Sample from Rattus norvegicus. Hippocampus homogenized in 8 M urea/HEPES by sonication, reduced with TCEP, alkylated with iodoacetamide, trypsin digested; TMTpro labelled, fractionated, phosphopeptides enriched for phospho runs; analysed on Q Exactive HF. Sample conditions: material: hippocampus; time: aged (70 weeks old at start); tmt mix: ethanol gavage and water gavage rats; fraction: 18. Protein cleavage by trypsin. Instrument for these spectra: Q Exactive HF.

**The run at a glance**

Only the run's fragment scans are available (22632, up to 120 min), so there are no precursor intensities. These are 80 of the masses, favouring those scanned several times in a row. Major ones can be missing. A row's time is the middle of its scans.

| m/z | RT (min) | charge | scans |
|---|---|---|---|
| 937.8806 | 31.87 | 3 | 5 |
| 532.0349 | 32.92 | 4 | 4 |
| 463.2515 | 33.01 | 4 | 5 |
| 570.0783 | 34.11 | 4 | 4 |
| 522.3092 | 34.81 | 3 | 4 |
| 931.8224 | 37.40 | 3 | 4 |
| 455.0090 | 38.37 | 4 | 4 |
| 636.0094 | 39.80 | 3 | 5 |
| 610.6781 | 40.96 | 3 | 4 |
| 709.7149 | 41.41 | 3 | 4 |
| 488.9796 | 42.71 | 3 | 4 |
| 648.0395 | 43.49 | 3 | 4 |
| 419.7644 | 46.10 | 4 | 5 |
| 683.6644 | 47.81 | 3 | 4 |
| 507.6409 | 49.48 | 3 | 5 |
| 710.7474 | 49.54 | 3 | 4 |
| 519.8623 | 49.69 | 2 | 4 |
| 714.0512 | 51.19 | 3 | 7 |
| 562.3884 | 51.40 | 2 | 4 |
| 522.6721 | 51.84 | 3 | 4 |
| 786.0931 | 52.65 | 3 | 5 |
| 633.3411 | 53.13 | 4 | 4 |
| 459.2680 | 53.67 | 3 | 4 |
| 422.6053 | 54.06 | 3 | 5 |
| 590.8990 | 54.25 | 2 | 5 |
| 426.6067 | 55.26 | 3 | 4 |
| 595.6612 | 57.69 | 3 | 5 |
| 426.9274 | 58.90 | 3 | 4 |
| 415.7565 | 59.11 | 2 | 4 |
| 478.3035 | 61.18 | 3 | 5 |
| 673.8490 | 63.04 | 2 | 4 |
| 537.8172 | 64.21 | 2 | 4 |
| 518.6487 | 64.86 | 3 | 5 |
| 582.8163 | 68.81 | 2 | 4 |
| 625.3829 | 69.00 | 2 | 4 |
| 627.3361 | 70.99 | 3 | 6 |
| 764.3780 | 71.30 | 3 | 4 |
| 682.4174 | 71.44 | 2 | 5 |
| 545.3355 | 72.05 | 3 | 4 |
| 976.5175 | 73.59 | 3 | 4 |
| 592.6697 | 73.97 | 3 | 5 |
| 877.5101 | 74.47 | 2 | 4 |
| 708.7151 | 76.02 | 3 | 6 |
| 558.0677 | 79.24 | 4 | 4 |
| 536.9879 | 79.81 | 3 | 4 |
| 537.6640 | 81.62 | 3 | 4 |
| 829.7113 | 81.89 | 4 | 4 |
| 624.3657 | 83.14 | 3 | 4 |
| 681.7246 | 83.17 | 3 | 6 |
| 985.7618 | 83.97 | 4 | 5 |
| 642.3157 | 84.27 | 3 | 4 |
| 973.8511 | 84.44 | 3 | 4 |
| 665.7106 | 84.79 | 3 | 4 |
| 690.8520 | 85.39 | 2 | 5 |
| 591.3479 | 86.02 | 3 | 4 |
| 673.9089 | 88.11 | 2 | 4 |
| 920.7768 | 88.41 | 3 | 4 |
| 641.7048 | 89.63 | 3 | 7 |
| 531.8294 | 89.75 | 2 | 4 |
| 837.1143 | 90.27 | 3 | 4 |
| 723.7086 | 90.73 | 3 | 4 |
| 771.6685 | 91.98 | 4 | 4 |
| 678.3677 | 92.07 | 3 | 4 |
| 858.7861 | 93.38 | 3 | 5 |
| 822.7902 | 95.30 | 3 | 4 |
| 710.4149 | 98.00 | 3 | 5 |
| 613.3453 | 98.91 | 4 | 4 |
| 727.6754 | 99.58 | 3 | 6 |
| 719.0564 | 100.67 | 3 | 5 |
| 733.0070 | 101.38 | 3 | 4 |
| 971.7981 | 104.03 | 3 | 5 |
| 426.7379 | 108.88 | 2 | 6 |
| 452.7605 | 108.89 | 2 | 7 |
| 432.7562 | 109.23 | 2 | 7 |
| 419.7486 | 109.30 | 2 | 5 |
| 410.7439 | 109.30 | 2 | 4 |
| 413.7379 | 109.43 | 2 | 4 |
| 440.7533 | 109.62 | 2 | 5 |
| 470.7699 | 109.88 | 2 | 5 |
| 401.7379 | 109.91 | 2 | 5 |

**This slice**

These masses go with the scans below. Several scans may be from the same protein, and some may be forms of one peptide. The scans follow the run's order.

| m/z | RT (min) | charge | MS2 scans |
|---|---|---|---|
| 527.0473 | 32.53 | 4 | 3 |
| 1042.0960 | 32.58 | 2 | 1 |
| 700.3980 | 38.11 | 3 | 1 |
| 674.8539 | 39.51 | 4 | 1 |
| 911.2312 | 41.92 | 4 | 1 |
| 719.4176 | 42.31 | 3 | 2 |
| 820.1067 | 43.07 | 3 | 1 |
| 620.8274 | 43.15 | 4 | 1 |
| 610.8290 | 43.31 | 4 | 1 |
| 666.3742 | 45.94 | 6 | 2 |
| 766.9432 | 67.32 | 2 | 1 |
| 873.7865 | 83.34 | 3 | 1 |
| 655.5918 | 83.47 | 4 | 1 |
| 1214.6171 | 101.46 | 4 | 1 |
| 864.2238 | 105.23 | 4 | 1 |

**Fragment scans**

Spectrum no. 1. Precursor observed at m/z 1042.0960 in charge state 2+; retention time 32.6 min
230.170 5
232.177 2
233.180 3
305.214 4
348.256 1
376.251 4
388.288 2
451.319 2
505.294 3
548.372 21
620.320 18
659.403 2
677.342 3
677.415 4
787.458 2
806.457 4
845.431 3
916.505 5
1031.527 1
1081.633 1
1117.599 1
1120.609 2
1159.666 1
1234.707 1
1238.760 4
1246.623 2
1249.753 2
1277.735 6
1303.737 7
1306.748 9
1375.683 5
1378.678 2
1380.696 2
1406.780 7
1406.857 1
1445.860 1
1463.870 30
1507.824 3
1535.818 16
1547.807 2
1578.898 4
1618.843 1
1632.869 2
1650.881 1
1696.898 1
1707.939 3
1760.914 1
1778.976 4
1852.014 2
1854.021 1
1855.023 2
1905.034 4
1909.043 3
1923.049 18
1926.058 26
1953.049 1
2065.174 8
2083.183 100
Peptide matches:
1. (tmtpro)-AEDGPAK(tmtpro)EEPK(tmtpro): 0.99
Fragment assignments: 305.214: intact tag; 348.256: a1; 376.251: b1; 451.319: y1; 505.294: b2; 548.372: y2; 620.320: b3; 659.403: y3-H2O; 677.342: b4; 677.415: y3; 806.457: y4; 845.431: b6; 1238.760: y5; 1277.735: b7; 1406.780: b8; 1406.857: y7; 1445.860: y8-H2O; 1463.870: y8; 1507.824: a9; 1535.818: b9; 1578.898: y9; 1632.869: b10; 1707.939: y10; 2083.183: prec

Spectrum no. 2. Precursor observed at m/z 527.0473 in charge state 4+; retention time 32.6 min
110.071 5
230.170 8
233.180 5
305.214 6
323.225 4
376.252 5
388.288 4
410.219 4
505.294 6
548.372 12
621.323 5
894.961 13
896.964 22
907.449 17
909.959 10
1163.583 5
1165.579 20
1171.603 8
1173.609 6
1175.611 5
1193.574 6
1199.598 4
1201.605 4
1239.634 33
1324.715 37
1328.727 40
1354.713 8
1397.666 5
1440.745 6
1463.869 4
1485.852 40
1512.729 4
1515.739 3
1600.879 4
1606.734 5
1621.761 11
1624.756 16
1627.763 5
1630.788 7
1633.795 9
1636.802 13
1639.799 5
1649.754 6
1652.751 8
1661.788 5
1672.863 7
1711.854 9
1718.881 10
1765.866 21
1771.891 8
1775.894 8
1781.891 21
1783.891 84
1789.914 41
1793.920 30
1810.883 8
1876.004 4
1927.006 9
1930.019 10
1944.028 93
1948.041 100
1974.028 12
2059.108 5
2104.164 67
Peptide matches: none found

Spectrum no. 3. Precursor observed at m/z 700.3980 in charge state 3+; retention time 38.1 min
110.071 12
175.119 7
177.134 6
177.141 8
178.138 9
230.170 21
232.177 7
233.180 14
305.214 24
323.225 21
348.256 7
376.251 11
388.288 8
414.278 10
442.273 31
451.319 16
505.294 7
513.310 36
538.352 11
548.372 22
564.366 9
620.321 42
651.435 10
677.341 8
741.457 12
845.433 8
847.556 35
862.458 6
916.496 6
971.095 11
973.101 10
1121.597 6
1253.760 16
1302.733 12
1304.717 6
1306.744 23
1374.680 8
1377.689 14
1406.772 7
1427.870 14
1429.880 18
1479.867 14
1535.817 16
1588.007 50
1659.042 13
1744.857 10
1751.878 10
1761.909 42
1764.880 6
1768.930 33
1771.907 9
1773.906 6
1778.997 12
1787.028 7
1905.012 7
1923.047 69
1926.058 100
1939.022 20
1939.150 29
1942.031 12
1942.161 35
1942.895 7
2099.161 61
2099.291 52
Peptide matches:
1. (tmtpro)-AEDGPAK(tmtpro)EEP(ox)K(tmtpro): 0.40
2. something unlisted: 0.60
Fragment assignments: 305.214: intact tag; 348.256: a1; 376.251: b1; 451.319: y1; 505.294: b2; 564.366: y2; 620.321: b3; 677.341: b4; 845.433: b6; 1406.772: b8; 1479.867: y8; 1535.817: b9

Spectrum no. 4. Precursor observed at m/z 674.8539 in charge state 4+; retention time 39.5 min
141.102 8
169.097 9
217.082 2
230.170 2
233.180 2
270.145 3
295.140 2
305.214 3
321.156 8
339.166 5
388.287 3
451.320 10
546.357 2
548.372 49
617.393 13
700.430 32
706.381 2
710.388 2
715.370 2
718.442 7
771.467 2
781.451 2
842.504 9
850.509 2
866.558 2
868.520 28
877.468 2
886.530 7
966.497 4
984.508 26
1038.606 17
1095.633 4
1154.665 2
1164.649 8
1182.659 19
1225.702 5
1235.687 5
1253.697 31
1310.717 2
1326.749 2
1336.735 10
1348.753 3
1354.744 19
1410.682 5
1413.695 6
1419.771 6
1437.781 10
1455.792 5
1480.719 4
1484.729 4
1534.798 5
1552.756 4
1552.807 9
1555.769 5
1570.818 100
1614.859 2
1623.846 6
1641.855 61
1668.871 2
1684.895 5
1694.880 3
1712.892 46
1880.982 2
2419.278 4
Peptide matches:
1. (tmtpro)-K(tmtpro)EGDGSATTDAAPATS(ph)PK(tmtpro): 0.99
Fragment assignments: 141.102: int(AP-CO); 169.097: int(AP); 217.082: int(TD); 270.145: int(PAT); 305.214: intact tag; 451.320: y1; 548.372: y2; 617.393: y3-H3PO4; 715.370: y3; 718.442: y4-H3PO4; 866.558: b2; 886.530: y6-H3PO4; 966.497: y6-H2O; 984.508: y6; 1038.606: b4; 1095.633: b5; 1154.665: a6; 1164.649: b6-H2O; 1182.659: b6; 1225.702: a7; 1235.687: b7-H2O; 1253.697: b7; 1326.749: a8; 1336.735: b8-H2O; 1354.744: b8; 1437.781: b9-H2O; 1455.792: b9; 1552.807: b10-H2O; 1570.818: b10; 1623.846: b11-H2O; 1641.855: b11; 1684.895: a12; 1694.880: b12-H2O; 1712.892: b12; 1880.982: b14

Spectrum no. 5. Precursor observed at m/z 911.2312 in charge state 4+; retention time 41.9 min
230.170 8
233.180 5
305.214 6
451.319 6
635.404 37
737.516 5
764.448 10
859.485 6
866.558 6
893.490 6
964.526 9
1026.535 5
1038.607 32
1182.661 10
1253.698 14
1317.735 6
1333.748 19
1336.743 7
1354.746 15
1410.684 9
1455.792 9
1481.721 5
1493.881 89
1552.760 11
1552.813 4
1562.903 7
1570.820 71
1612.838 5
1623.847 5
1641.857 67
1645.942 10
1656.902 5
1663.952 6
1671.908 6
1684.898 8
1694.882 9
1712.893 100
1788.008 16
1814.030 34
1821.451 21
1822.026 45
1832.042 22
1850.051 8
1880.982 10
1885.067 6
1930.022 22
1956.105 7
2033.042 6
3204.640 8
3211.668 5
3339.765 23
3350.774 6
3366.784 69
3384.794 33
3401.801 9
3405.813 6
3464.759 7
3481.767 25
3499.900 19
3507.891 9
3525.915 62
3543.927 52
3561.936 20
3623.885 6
Compared with scan 4, the neutral mass is about 945.51 Da heavier. The peaks in common include that scan's b7, b8, b9, b10, b11, b12, b14 and y1. Moved by the same mass: scan 4's y2 to 1493.881 (y8 here), y6 to 1930.022 (y12 here).
Peptide matches:
1. (tmtpro)-K(tmtpro)EGDGSATTDAAPATS(ph)PK(tmtpro)AEEPSK(tmtpro): 0.98
Fragment assignments: 305.214: intact tag; 451.319: y1; 635.404: y3; 737.516: b1; 764.448: y4; 859.485: int(PK(tmtpro)AEE); 866.558: b2; 893.490: y5; 964.526: y6; 1038.607: b4; 1182.661: b6; 1253.698: b7; 1336.743: b8-H2O; 1354.746: b8; 1455.792: b9; 1493.881: y8; 1552.813: b10-H2O; 1562.903: y9-H3PO4; 1570.820: b10; 1623.847: b11-H2O; 1641.857: b11; 1663.952: y10-H3PO4; 1684.898: a12; 1694.882: b12-H2O; 1712.893: b12; 1821.451: prec^2; 1832.042: y12-H3PO4; 1880.982: b14; 1930.022: y12

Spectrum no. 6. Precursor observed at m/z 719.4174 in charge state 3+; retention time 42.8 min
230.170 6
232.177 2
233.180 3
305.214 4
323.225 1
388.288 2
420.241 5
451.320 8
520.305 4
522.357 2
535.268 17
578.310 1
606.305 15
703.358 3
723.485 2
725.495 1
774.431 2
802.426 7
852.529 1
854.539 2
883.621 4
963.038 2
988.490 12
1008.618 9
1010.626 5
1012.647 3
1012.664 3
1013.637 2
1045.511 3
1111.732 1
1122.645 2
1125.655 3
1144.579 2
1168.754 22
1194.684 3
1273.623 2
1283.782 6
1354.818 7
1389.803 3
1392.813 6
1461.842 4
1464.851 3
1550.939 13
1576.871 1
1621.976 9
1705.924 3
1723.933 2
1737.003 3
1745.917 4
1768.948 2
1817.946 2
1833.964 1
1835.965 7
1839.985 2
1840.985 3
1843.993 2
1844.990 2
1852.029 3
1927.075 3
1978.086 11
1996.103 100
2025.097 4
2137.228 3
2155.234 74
Peptide matches:
1. (tmtpro)-DDAPVADGVEK(tmtpro)K(tmtpro): 0.99
Fragment assignments: 305.214: intact tag; 420.241: b1; 451.320: y1; 535.268: b2; 578.310: a3; 606.305: b3; 703.358: b4; 774.431: a5; 802.426: b5; 883.621: y2; 988.490: b7; 1012.664: y3; 1045.511: b8; 1111.732: y4; 1144.579: b9; 1168.754: y5; 1273.623: b10; 1283.782: y6; 1354.818: y7; 1550.939: y9; 1621.976: y10; 1705.924: b11; 1737.003: y11

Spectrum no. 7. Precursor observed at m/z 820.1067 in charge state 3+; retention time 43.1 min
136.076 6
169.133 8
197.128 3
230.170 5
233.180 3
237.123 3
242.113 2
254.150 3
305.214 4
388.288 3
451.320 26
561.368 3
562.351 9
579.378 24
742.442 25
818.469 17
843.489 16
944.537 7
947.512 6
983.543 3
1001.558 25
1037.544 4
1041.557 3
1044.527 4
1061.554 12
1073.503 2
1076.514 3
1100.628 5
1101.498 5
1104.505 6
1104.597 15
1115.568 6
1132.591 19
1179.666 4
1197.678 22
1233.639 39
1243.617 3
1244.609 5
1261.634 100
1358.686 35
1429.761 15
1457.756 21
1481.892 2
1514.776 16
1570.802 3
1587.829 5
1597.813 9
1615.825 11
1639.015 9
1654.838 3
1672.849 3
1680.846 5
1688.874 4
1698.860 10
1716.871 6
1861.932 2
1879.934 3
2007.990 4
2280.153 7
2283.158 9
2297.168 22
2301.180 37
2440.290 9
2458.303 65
Peptide matches:
1. (tmtpro)-LREDENAEPVGTTYQK(tmtpro): 0.99
Fragment assignments: 136.076: Imm-Y; 169.133: int(PV-CO); 197.128: int(PV); 254.150: int(PVG); 305.214: intact tag; 451.320: y1; 561.368: y2-H2O; 562.351: y2-NH3; 579.378: y2; 742.442: y3; 818.469: b4; 843.489: y4; 944.537: y5; 947.512: b5; 983.543: y6-H2O; 1001.558: y6; 1044.527: b6-NH3; 1061.554: b6; 1100.628: y7; 1104.597: a7; 1115.568: b7-NH3; 1132.591: b7; 1179.666: y8-H2O; 1197.678: y8; 1233.639: a8; 1243.617: b8-H2O; 1244.609: b8-NH3; 1261.634: b8; 1358.686: b9; 1429.761: a10; 1457.756: b10; 1514.776: b11; 1587.829: a12; 1597.813: b12-H2O; 1615.825: b12; 1688.874: a13; 1698.860: b13-H2O; 1716.871: b13; 1861.932: b14-H2O; 1879.934: b14; 2007.990: b15; 2458.303: prec

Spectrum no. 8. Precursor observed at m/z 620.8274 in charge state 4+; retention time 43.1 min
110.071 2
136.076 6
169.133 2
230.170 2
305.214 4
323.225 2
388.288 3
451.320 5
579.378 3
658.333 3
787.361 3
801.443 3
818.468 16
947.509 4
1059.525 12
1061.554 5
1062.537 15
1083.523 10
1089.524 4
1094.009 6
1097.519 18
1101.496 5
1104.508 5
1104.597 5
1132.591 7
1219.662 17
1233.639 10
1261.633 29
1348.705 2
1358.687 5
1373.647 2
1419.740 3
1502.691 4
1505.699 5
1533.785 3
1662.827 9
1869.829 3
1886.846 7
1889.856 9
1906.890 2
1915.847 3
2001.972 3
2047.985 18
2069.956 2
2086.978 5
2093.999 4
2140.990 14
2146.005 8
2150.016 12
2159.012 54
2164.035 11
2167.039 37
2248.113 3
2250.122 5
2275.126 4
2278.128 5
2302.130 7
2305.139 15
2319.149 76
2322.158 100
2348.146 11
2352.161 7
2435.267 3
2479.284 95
Peptide matches: no confident match

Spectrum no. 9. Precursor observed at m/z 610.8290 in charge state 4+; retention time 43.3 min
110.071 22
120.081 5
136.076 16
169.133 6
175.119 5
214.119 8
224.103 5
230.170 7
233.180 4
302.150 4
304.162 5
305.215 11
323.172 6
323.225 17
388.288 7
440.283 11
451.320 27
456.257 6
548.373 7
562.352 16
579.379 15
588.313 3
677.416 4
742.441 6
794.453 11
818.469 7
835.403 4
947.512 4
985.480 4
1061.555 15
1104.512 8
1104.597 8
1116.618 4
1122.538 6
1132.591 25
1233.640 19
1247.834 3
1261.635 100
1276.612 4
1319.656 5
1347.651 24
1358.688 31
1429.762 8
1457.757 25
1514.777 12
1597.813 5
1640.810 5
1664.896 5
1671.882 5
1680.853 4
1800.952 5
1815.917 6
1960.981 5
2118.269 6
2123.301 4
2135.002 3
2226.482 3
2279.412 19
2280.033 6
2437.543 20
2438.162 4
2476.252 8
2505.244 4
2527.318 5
Against scan 7, the neutral mass is about 18.01 Da lighter. The peaks in common include that scan's b7, b8, b9, b10, b11, y1, y2 and y3. Shifted by that mass: scan 7's b12 to 1597.813.
Peptide matches:
1. (tmtpro)-LREDENAEPVGT(-h2o)TYQK(tmtpro): 0.55
2. (tmtpro)-LREDENAEPVGTT(-h2o)YQK(tmtpro): 0.35
Fragment assignments (first sequence): 136.076: Imm-Y; 305.215: intact tag; 451.320: y1; 562.352: y2-NH3; 579.379: y2; 742.441: y3; 818.469: b4; 947.512: b5; 1061.555: b6; 1104.597: a7; 1132.591: b7; 1233.640: a8; 1261.635: b8; 1358.688: b9; 1429.762: a10; 1457.757: b10; 1514.777: b11; 1597.813: b12; 1680.853: b13-H2O

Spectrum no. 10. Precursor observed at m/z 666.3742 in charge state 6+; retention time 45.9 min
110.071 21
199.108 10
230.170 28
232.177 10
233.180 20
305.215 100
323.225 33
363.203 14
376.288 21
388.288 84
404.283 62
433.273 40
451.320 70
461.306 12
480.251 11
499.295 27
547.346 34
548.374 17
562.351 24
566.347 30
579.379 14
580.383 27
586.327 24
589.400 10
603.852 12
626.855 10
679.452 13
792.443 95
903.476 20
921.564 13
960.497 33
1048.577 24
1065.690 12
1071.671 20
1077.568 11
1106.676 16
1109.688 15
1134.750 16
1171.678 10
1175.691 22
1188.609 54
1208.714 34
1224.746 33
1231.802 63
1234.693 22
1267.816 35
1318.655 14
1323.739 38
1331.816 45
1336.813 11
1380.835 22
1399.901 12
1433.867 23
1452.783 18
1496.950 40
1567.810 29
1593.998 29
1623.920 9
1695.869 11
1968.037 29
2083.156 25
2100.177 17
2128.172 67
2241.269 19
Peptide matches:
1. (tmtpro)-QVEK(tmtpro)N(deam)DEDQK(tmtpro)IEQDGVK(tmtpro)PEDK(tmtpro): 0.98
Fragment assignments: 305.215: intact tag; 433.273: b1; 451.320: y1; 499.295: y8^3; 547.346: b4^2; 566.347: y2; 589.400: int(GVK(tmtpro)); 792.443: y4; 1208.714: b5; 1224.746: y5; 1323.739: b6; 1380.835: y7; 1452.783: b7; 1567.810: b8; 1623.920: y9; 1695.869: b9; 2100.177: a10; 2128.172: b10; 2241.269: b11

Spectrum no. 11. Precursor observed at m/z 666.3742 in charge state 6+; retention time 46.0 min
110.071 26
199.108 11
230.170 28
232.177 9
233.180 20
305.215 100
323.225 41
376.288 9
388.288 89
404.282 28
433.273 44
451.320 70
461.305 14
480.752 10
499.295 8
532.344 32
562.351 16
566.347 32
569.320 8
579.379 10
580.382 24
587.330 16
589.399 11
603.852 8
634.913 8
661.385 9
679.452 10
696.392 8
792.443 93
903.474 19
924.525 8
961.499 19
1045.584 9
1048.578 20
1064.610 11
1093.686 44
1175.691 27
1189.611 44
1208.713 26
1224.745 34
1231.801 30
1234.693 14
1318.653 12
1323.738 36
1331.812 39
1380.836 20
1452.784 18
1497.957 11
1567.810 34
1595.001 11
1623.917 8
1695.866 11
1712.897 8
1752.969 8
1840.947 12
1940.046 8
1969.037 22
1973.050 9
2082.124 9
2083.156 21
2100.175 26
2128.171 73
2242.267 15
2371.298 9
The same precursor as scan 10 and at about the same time. The peaks in common include scan 10's b10, y1, y2, y4, y5, y7, y8^3 and y9.
Peptide matches:
1. (tmtpro)-QVEK(tmtpro)N(deam)DEDQK(tmtpro)IEQDGVK(tmtpro)PEDK(tmtpro): 0.99
Fragment assignments: 305.215: intact tag; 433.273: b1; 451.320: y1; 499.295: y8^3; 532.344: b2; 562.351: int(EK(tmtpro)); 566.347: y2; 589.399: int(GVK(tmtpro)); 661.385: b3; 792.443: y4; 924.525: y11-H2O^2; 1093.686: b4; 1208.713: b5; 1224.745: y5; 1323.738: b6; 1380.836: y7; 1452.784: b7; 1567.810: b8; 1623.917: y9; 1695.866: b9; 1752.969: y10; 2100.175: a10; 2128.171: b10

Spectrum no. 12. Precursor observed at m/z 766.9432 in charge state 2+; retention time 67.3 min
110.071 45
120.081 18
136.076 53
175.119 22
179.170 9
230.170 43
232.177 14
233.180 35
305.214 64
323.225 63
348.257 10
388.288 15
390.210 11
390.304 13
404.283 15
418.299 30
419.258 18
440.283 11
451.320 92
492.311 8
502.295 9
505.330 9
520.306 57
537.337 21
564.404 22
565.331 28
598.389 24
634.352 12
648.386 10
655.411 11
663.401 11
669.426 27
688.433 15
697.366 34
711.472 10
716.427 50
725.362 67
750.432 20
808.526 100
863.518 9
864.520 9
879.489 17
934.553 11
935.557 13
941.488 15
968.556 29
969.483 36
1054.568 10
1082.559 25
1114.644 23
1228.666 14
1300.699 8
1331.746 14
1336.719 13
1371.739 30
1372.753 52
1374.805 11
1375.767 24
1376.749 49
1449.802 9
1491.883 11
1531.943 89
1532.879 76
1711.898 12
Peptide matches:
1. (tmtpro)-PYC(cam)PFIK(tmtpro): 0.98
Fragment assignments: 120.081: Imm-F; 136.076: Imm-Y; 305.214: intact tag; 451.320: y1; 537.337: a2; 564.404: y2; 565.331: b2; 697.366: a3; 711.472: y3; 725.362: b3; 808.526: y4; 941.488: a5; 968.556: y5; 969.483: b5; 1054.568: a6; 1082.559: b6; 1532.879: prec

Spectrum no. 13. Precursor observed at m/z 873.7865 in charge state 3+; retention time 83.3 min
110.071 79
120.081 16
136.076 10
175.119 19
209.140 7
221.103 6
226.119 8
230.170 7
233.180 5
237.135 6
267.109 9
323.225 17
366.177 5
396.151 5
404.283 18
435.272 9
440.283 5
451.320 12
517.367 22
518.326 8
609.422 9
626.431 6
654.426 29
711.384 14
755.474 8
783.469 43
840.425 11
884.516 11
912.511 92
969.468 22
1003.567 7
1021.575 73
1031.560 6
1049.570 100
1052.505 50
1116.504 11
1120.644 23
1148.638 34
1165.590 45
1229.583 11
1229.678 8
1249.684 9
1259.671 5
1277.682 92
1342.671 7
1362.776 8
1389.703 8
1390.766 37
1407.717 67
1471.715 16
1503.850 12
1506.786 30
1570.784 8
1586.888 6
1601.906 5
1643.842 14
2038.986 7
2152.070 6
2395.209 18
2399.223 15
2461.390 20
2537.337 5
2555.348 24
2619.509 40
Peptide matches:
1. (tmtpro)-VLHEEHVELLM(ox)EEFEFLR: 0.99
Fragment assignments: 110.071: Imm-H; 120.081: Imm-F; 175.119: y1; 209.140: int(HV-CO); 237.135: int(HV); 267.109: int(HE); 366.177: int(EHV); 396.151: int(HEE); 404.283: b1; 435.272: y3; 517.367: b2; 626.431: a3; 654.426: b3; 711.384: y5; 755.474: a4; 783.469: b4; 840.425: y6; 884.516: a5; 912.511: b5; 969.468: y7; 1021.575: a6; 1031.560: b6-H2O; 1049.570: b6; 1052.505: y8-CH4SO; 1116.504: y8; 1120.644: a7; 1148.638: b7; 1165.590: y9-CH4SO; 1229.583: y9; 1249.684: a8; 1259.671: b8-H2O; 1277.682: b8; 1342.671: y10; 1362.776: a9; 1390.766: b9; 1407.717: y11-CH4SO; 1471.715: y11; 1503.850: b10; 1506.786: y12-CH4SO; 1570.784: y12; 1586.888: b11-CH4SO; 1643.842: y13-CH4SO; 2038.986: y16-CH4SO; 2152.070: y17-CH4SO

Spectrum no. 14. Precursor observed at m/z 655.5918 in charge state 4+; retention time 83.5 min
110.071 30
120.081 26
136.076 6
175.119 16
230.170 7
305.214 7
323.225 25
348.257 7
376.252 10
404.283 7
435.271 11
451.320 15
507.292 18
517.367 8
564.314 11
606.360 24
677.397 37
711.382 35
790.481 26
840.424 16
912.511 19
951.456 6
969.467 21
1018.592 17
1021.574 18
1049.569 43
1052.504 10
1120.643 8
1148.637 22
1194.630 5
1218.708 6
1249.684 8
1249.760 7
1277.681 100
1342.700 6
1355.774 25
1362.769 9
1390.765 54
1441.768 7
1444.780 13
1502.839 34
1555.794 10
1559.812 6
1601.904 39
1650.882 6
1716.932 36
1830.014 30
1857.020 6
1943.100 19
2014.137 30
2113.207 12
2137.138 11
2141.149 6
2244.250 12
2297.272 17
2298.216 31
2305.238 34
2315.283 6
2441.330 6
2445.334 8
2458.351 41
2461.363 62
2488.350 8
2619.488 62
The same neutral mass as scan 13, at another charge and at about the same time. The peaks in common include that scan's b7, b8, b9, y1, y3, y5, y6 and y7.
Peptide matches:
1. (tmtpro)-VLHEEHVELLM(ox)EEFEFLR: 0.99
Fragment assignments: 110.071: Imm-H; 120.081: Imm-F; 175.119: y1; 305.214: intact tag; 404.283: b1; 435.271: y3; 517.367: b2; 564.314: y4; 711.382: y5; 840.424: y6; 912.511: b5; 951.456: y7-H2O; 969.467: y7; 1021.574: a6; 1049.569: b6; 1052.504: y8-CH4SO; 1120.643: a7; 1148.637: b7; 1249.684: a8; 1277.681: b8; 1362.769: a9; 1390.765: b9; 1650.882: b11

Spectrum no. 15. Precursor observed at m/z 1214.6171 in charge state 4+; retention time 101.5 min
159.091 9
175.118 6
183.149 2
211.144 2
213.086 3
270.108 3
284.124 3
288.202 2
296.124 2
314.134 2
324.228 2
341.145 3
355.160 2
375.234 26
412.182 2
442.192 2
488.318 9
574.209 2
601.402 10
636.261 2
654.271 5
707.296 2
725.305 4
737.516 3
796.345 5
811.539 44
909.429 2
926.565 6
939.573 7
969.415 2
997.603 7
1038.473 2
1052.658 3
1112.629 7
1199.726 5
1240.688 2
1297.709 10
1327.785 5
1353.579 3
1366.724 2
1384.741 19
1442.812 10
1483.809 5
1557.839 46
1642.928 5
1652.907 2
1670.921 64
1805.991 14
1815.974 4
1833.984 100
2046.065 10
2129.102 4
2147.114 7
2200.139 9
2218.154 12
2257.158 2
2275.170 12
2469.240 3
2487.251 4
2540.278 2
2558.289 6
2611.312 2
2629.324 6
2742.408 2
Peptide matches:
1. (tmtpro)-K(tmtpro)SDLFQDDLYPDTAGPDAALEAEDWVSGQDADPILISLR: 0.99
Fragment assignments: 159.091: Imm-W; 175.118: y1; 183.149: int(PI-CO); 211.144: int(PI); 213.086: int(PD); 270.108: int(GPD); 284.124: int(PDA); 288.202: y2; 296.124: int(PDT-H2O); 314.134: int(PDT); 324.228: int(PIL); 341.145: int(AGPD); 355.160: int(PDAA); 375.234: y3; 442.192: int(PDTAG); 488.318: y4; 601.402: y5; 737.516: b1; 811.539: y7; 926.565: y8; 939.573: b3; 997.603: y9; 1052.658: b4; 1112.629: y10; 1199.726: b5; 1240.688: y11; 1297.709: y12; 1327.785: b6; 1366.724: y13-H2O; 1384.741: y13; 1442.812: b7; 1483.809: y14; 1557.839: b8; 1642.928: a9; 1652.907: b9-H2O; 1670.921: b9; 1805.991: a10; 1815.974: b10-H2O; 1833.984: b10; 2046.065: b12; 2129.102: b13-H2O; 2147.114: b13; 2200.139: b14-H2O; 2218.154: b14; 2257.158: b15-H2O; 2275.170: b15; 2469.240: b17-H2O; 2487.251: b17; 2540.278: b18-H2O; 2558.289: b18; 2611.312: b19-H2O; 2629.324: b19; 2742.408: b20

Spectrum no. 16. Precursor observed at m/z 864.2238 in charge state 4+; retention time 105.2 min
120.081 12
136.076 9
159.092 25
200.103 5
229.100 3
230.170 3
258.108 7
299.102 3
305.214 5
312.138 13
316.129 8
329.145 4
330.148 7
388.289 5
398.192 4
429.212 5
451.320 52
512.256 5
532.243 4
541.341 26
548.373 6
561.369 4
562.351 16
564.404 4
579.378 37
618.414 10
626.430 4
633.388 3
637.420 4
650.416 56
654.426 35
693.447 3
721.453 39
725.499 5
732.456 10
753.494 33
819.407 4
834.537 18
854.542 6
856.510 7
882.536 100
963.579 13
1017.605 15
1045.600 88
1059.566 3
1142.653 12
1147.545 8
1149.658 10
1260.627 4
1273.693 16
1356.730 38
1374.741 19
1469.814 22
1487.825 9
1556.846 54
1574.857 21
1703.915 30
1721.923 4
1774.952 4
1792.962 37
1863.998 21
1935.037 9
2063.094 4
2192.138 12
Peptide matches:
1. (tmtpro)-HVLVEYPMTLSFAAAQELWELAAQK(tmtpro): 0.99
Fragment assignments: 120.081: Imm-F; 136.076: Imm-Y; 159.092: Imm-W; 200.103: int(AQ); 229.100: int(PM); 258.108: int(QE); 305.214: intact tag; 312.138: int(PMT-H2O); 316.129: int(WE); 329.145: int(AQE); 330.148: int(PMT); 429.212: int(ELW); 451.320: y1; 541.341: b2; 561.369: y2-H2O; 562.351: y2-NH3; 579.378: y2; 626.430: a3; 633.388: y3-NH3; 650.416: y3; 654.426: b3; 721.453: y4; 725.499: a4; 753.494: b4; 834.537: y5; 854.542: a5; 882.536: b5; 963.579: y6; 1017.605: a6; 1045.600: b6; 1142.653: b7; 1149.658: y7; 1273.693: b8; 1356.730: b9-H2O; 1374.741: b9; 1469.814: b10-H2O; 1487.825: b10; 1556.846: b11-H2O; 1574.857: b11; 1703.915: b12-H2O; 1721.923: b12; 1774.952: b13-H2O; 1792.962: b13; 1863.998: b14; 1935.037: b15; 2063.094: b16; 2192.138: b17

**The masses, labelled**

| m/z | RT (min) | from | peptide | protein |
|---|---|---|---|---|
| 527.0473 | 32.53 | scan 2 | unlabelled | - |
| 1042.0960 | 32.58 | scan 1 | (tmtpro)-AEDGPAK(tmtpro)EEPK(tmtpro) | Gap43 |
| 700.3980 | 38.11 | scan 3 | (tmtpro)-AEDGPAK(tmtpro)EEP(ox)K(tmtpro) (only a guess) | Gap43, if the peptide is right |
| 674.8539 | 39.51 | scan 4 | (tmtpro)-K(tmtpro)EGDGSATTDAAPATS(ph)PK(tmtpro) | Gap43 |
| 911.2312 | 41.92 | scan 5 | (tmtpro)-K(tmtpro)EGDGSATTDAAPATS(ph)PK(tmtpro)AEEPSK(tmtpro) | Gap43 |
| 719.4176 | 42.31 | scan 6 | (tmtpro)-DDAPVADGVEK(tmtpro)K(tmtpro) | Gap43 |
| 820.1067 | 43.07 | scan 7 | (tmtpro)-LREDENAEPVGTTYQK(tmtpro) | Dbn1 |
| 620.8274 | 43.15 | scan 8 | unlabelled | - |
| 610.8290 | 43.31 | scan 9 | (tmtpro)-LREDENAEPVGT(-h2o)TYQK(tmtpro) (site uncertain) | Dbn1 |
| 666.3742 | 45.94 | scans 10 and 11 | (tmtpro)-QVEK(tmtpro)N(deam)DEDQK(tmtpro)IEQDGVK(tmtpro)PEDK(tmtpro) | Gap43 |
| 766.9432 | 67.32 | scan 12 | (tmtpro)-PYC(cam)PFIK(tmtpro) | Dbn1 |
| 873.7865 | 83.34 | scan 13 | (tmtpro)-VLHEEHVELLM(ox)EEFEFLR | Blvra |
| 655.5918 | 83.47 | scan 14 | (tmtpro)-VLHEEHVELLM(ox)EEFEFLR | Blvra |
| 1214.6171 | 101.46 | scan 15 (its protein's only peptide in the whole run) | (tmtpro)-K(tmtpro)SDLFQDDLYPDTAGPDAALEAEDWVSGQDADPILISLR | Coro1b (rests on one peptide) |
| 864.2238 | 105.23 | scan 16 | (tmtpro)-HVLVEYPMTLSFAAAQELWELAAQK(tmtpro) | Blvra |

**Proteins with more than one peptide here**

- Scans 1, 4, 5, 6, 10 and 11: 5 peptides of Neuromodulin (Gap43, P07936). These scans cover residues 10-30, 70-104 and 147-157 of its 226 residues. Scan 3 may belong here too.
- Scans 7, 9 and 12: 2 peptides of Drebrin (Dbn1, Q07266). These scans cover residues 150-165 and 321-327 of its 707 residues.
- Scans 13, 14 and 16: 2 peptides of Biliverdin reductase A (Blvra, P46844). These scans cover residues 92-116 and 119-136 of its 295 residues.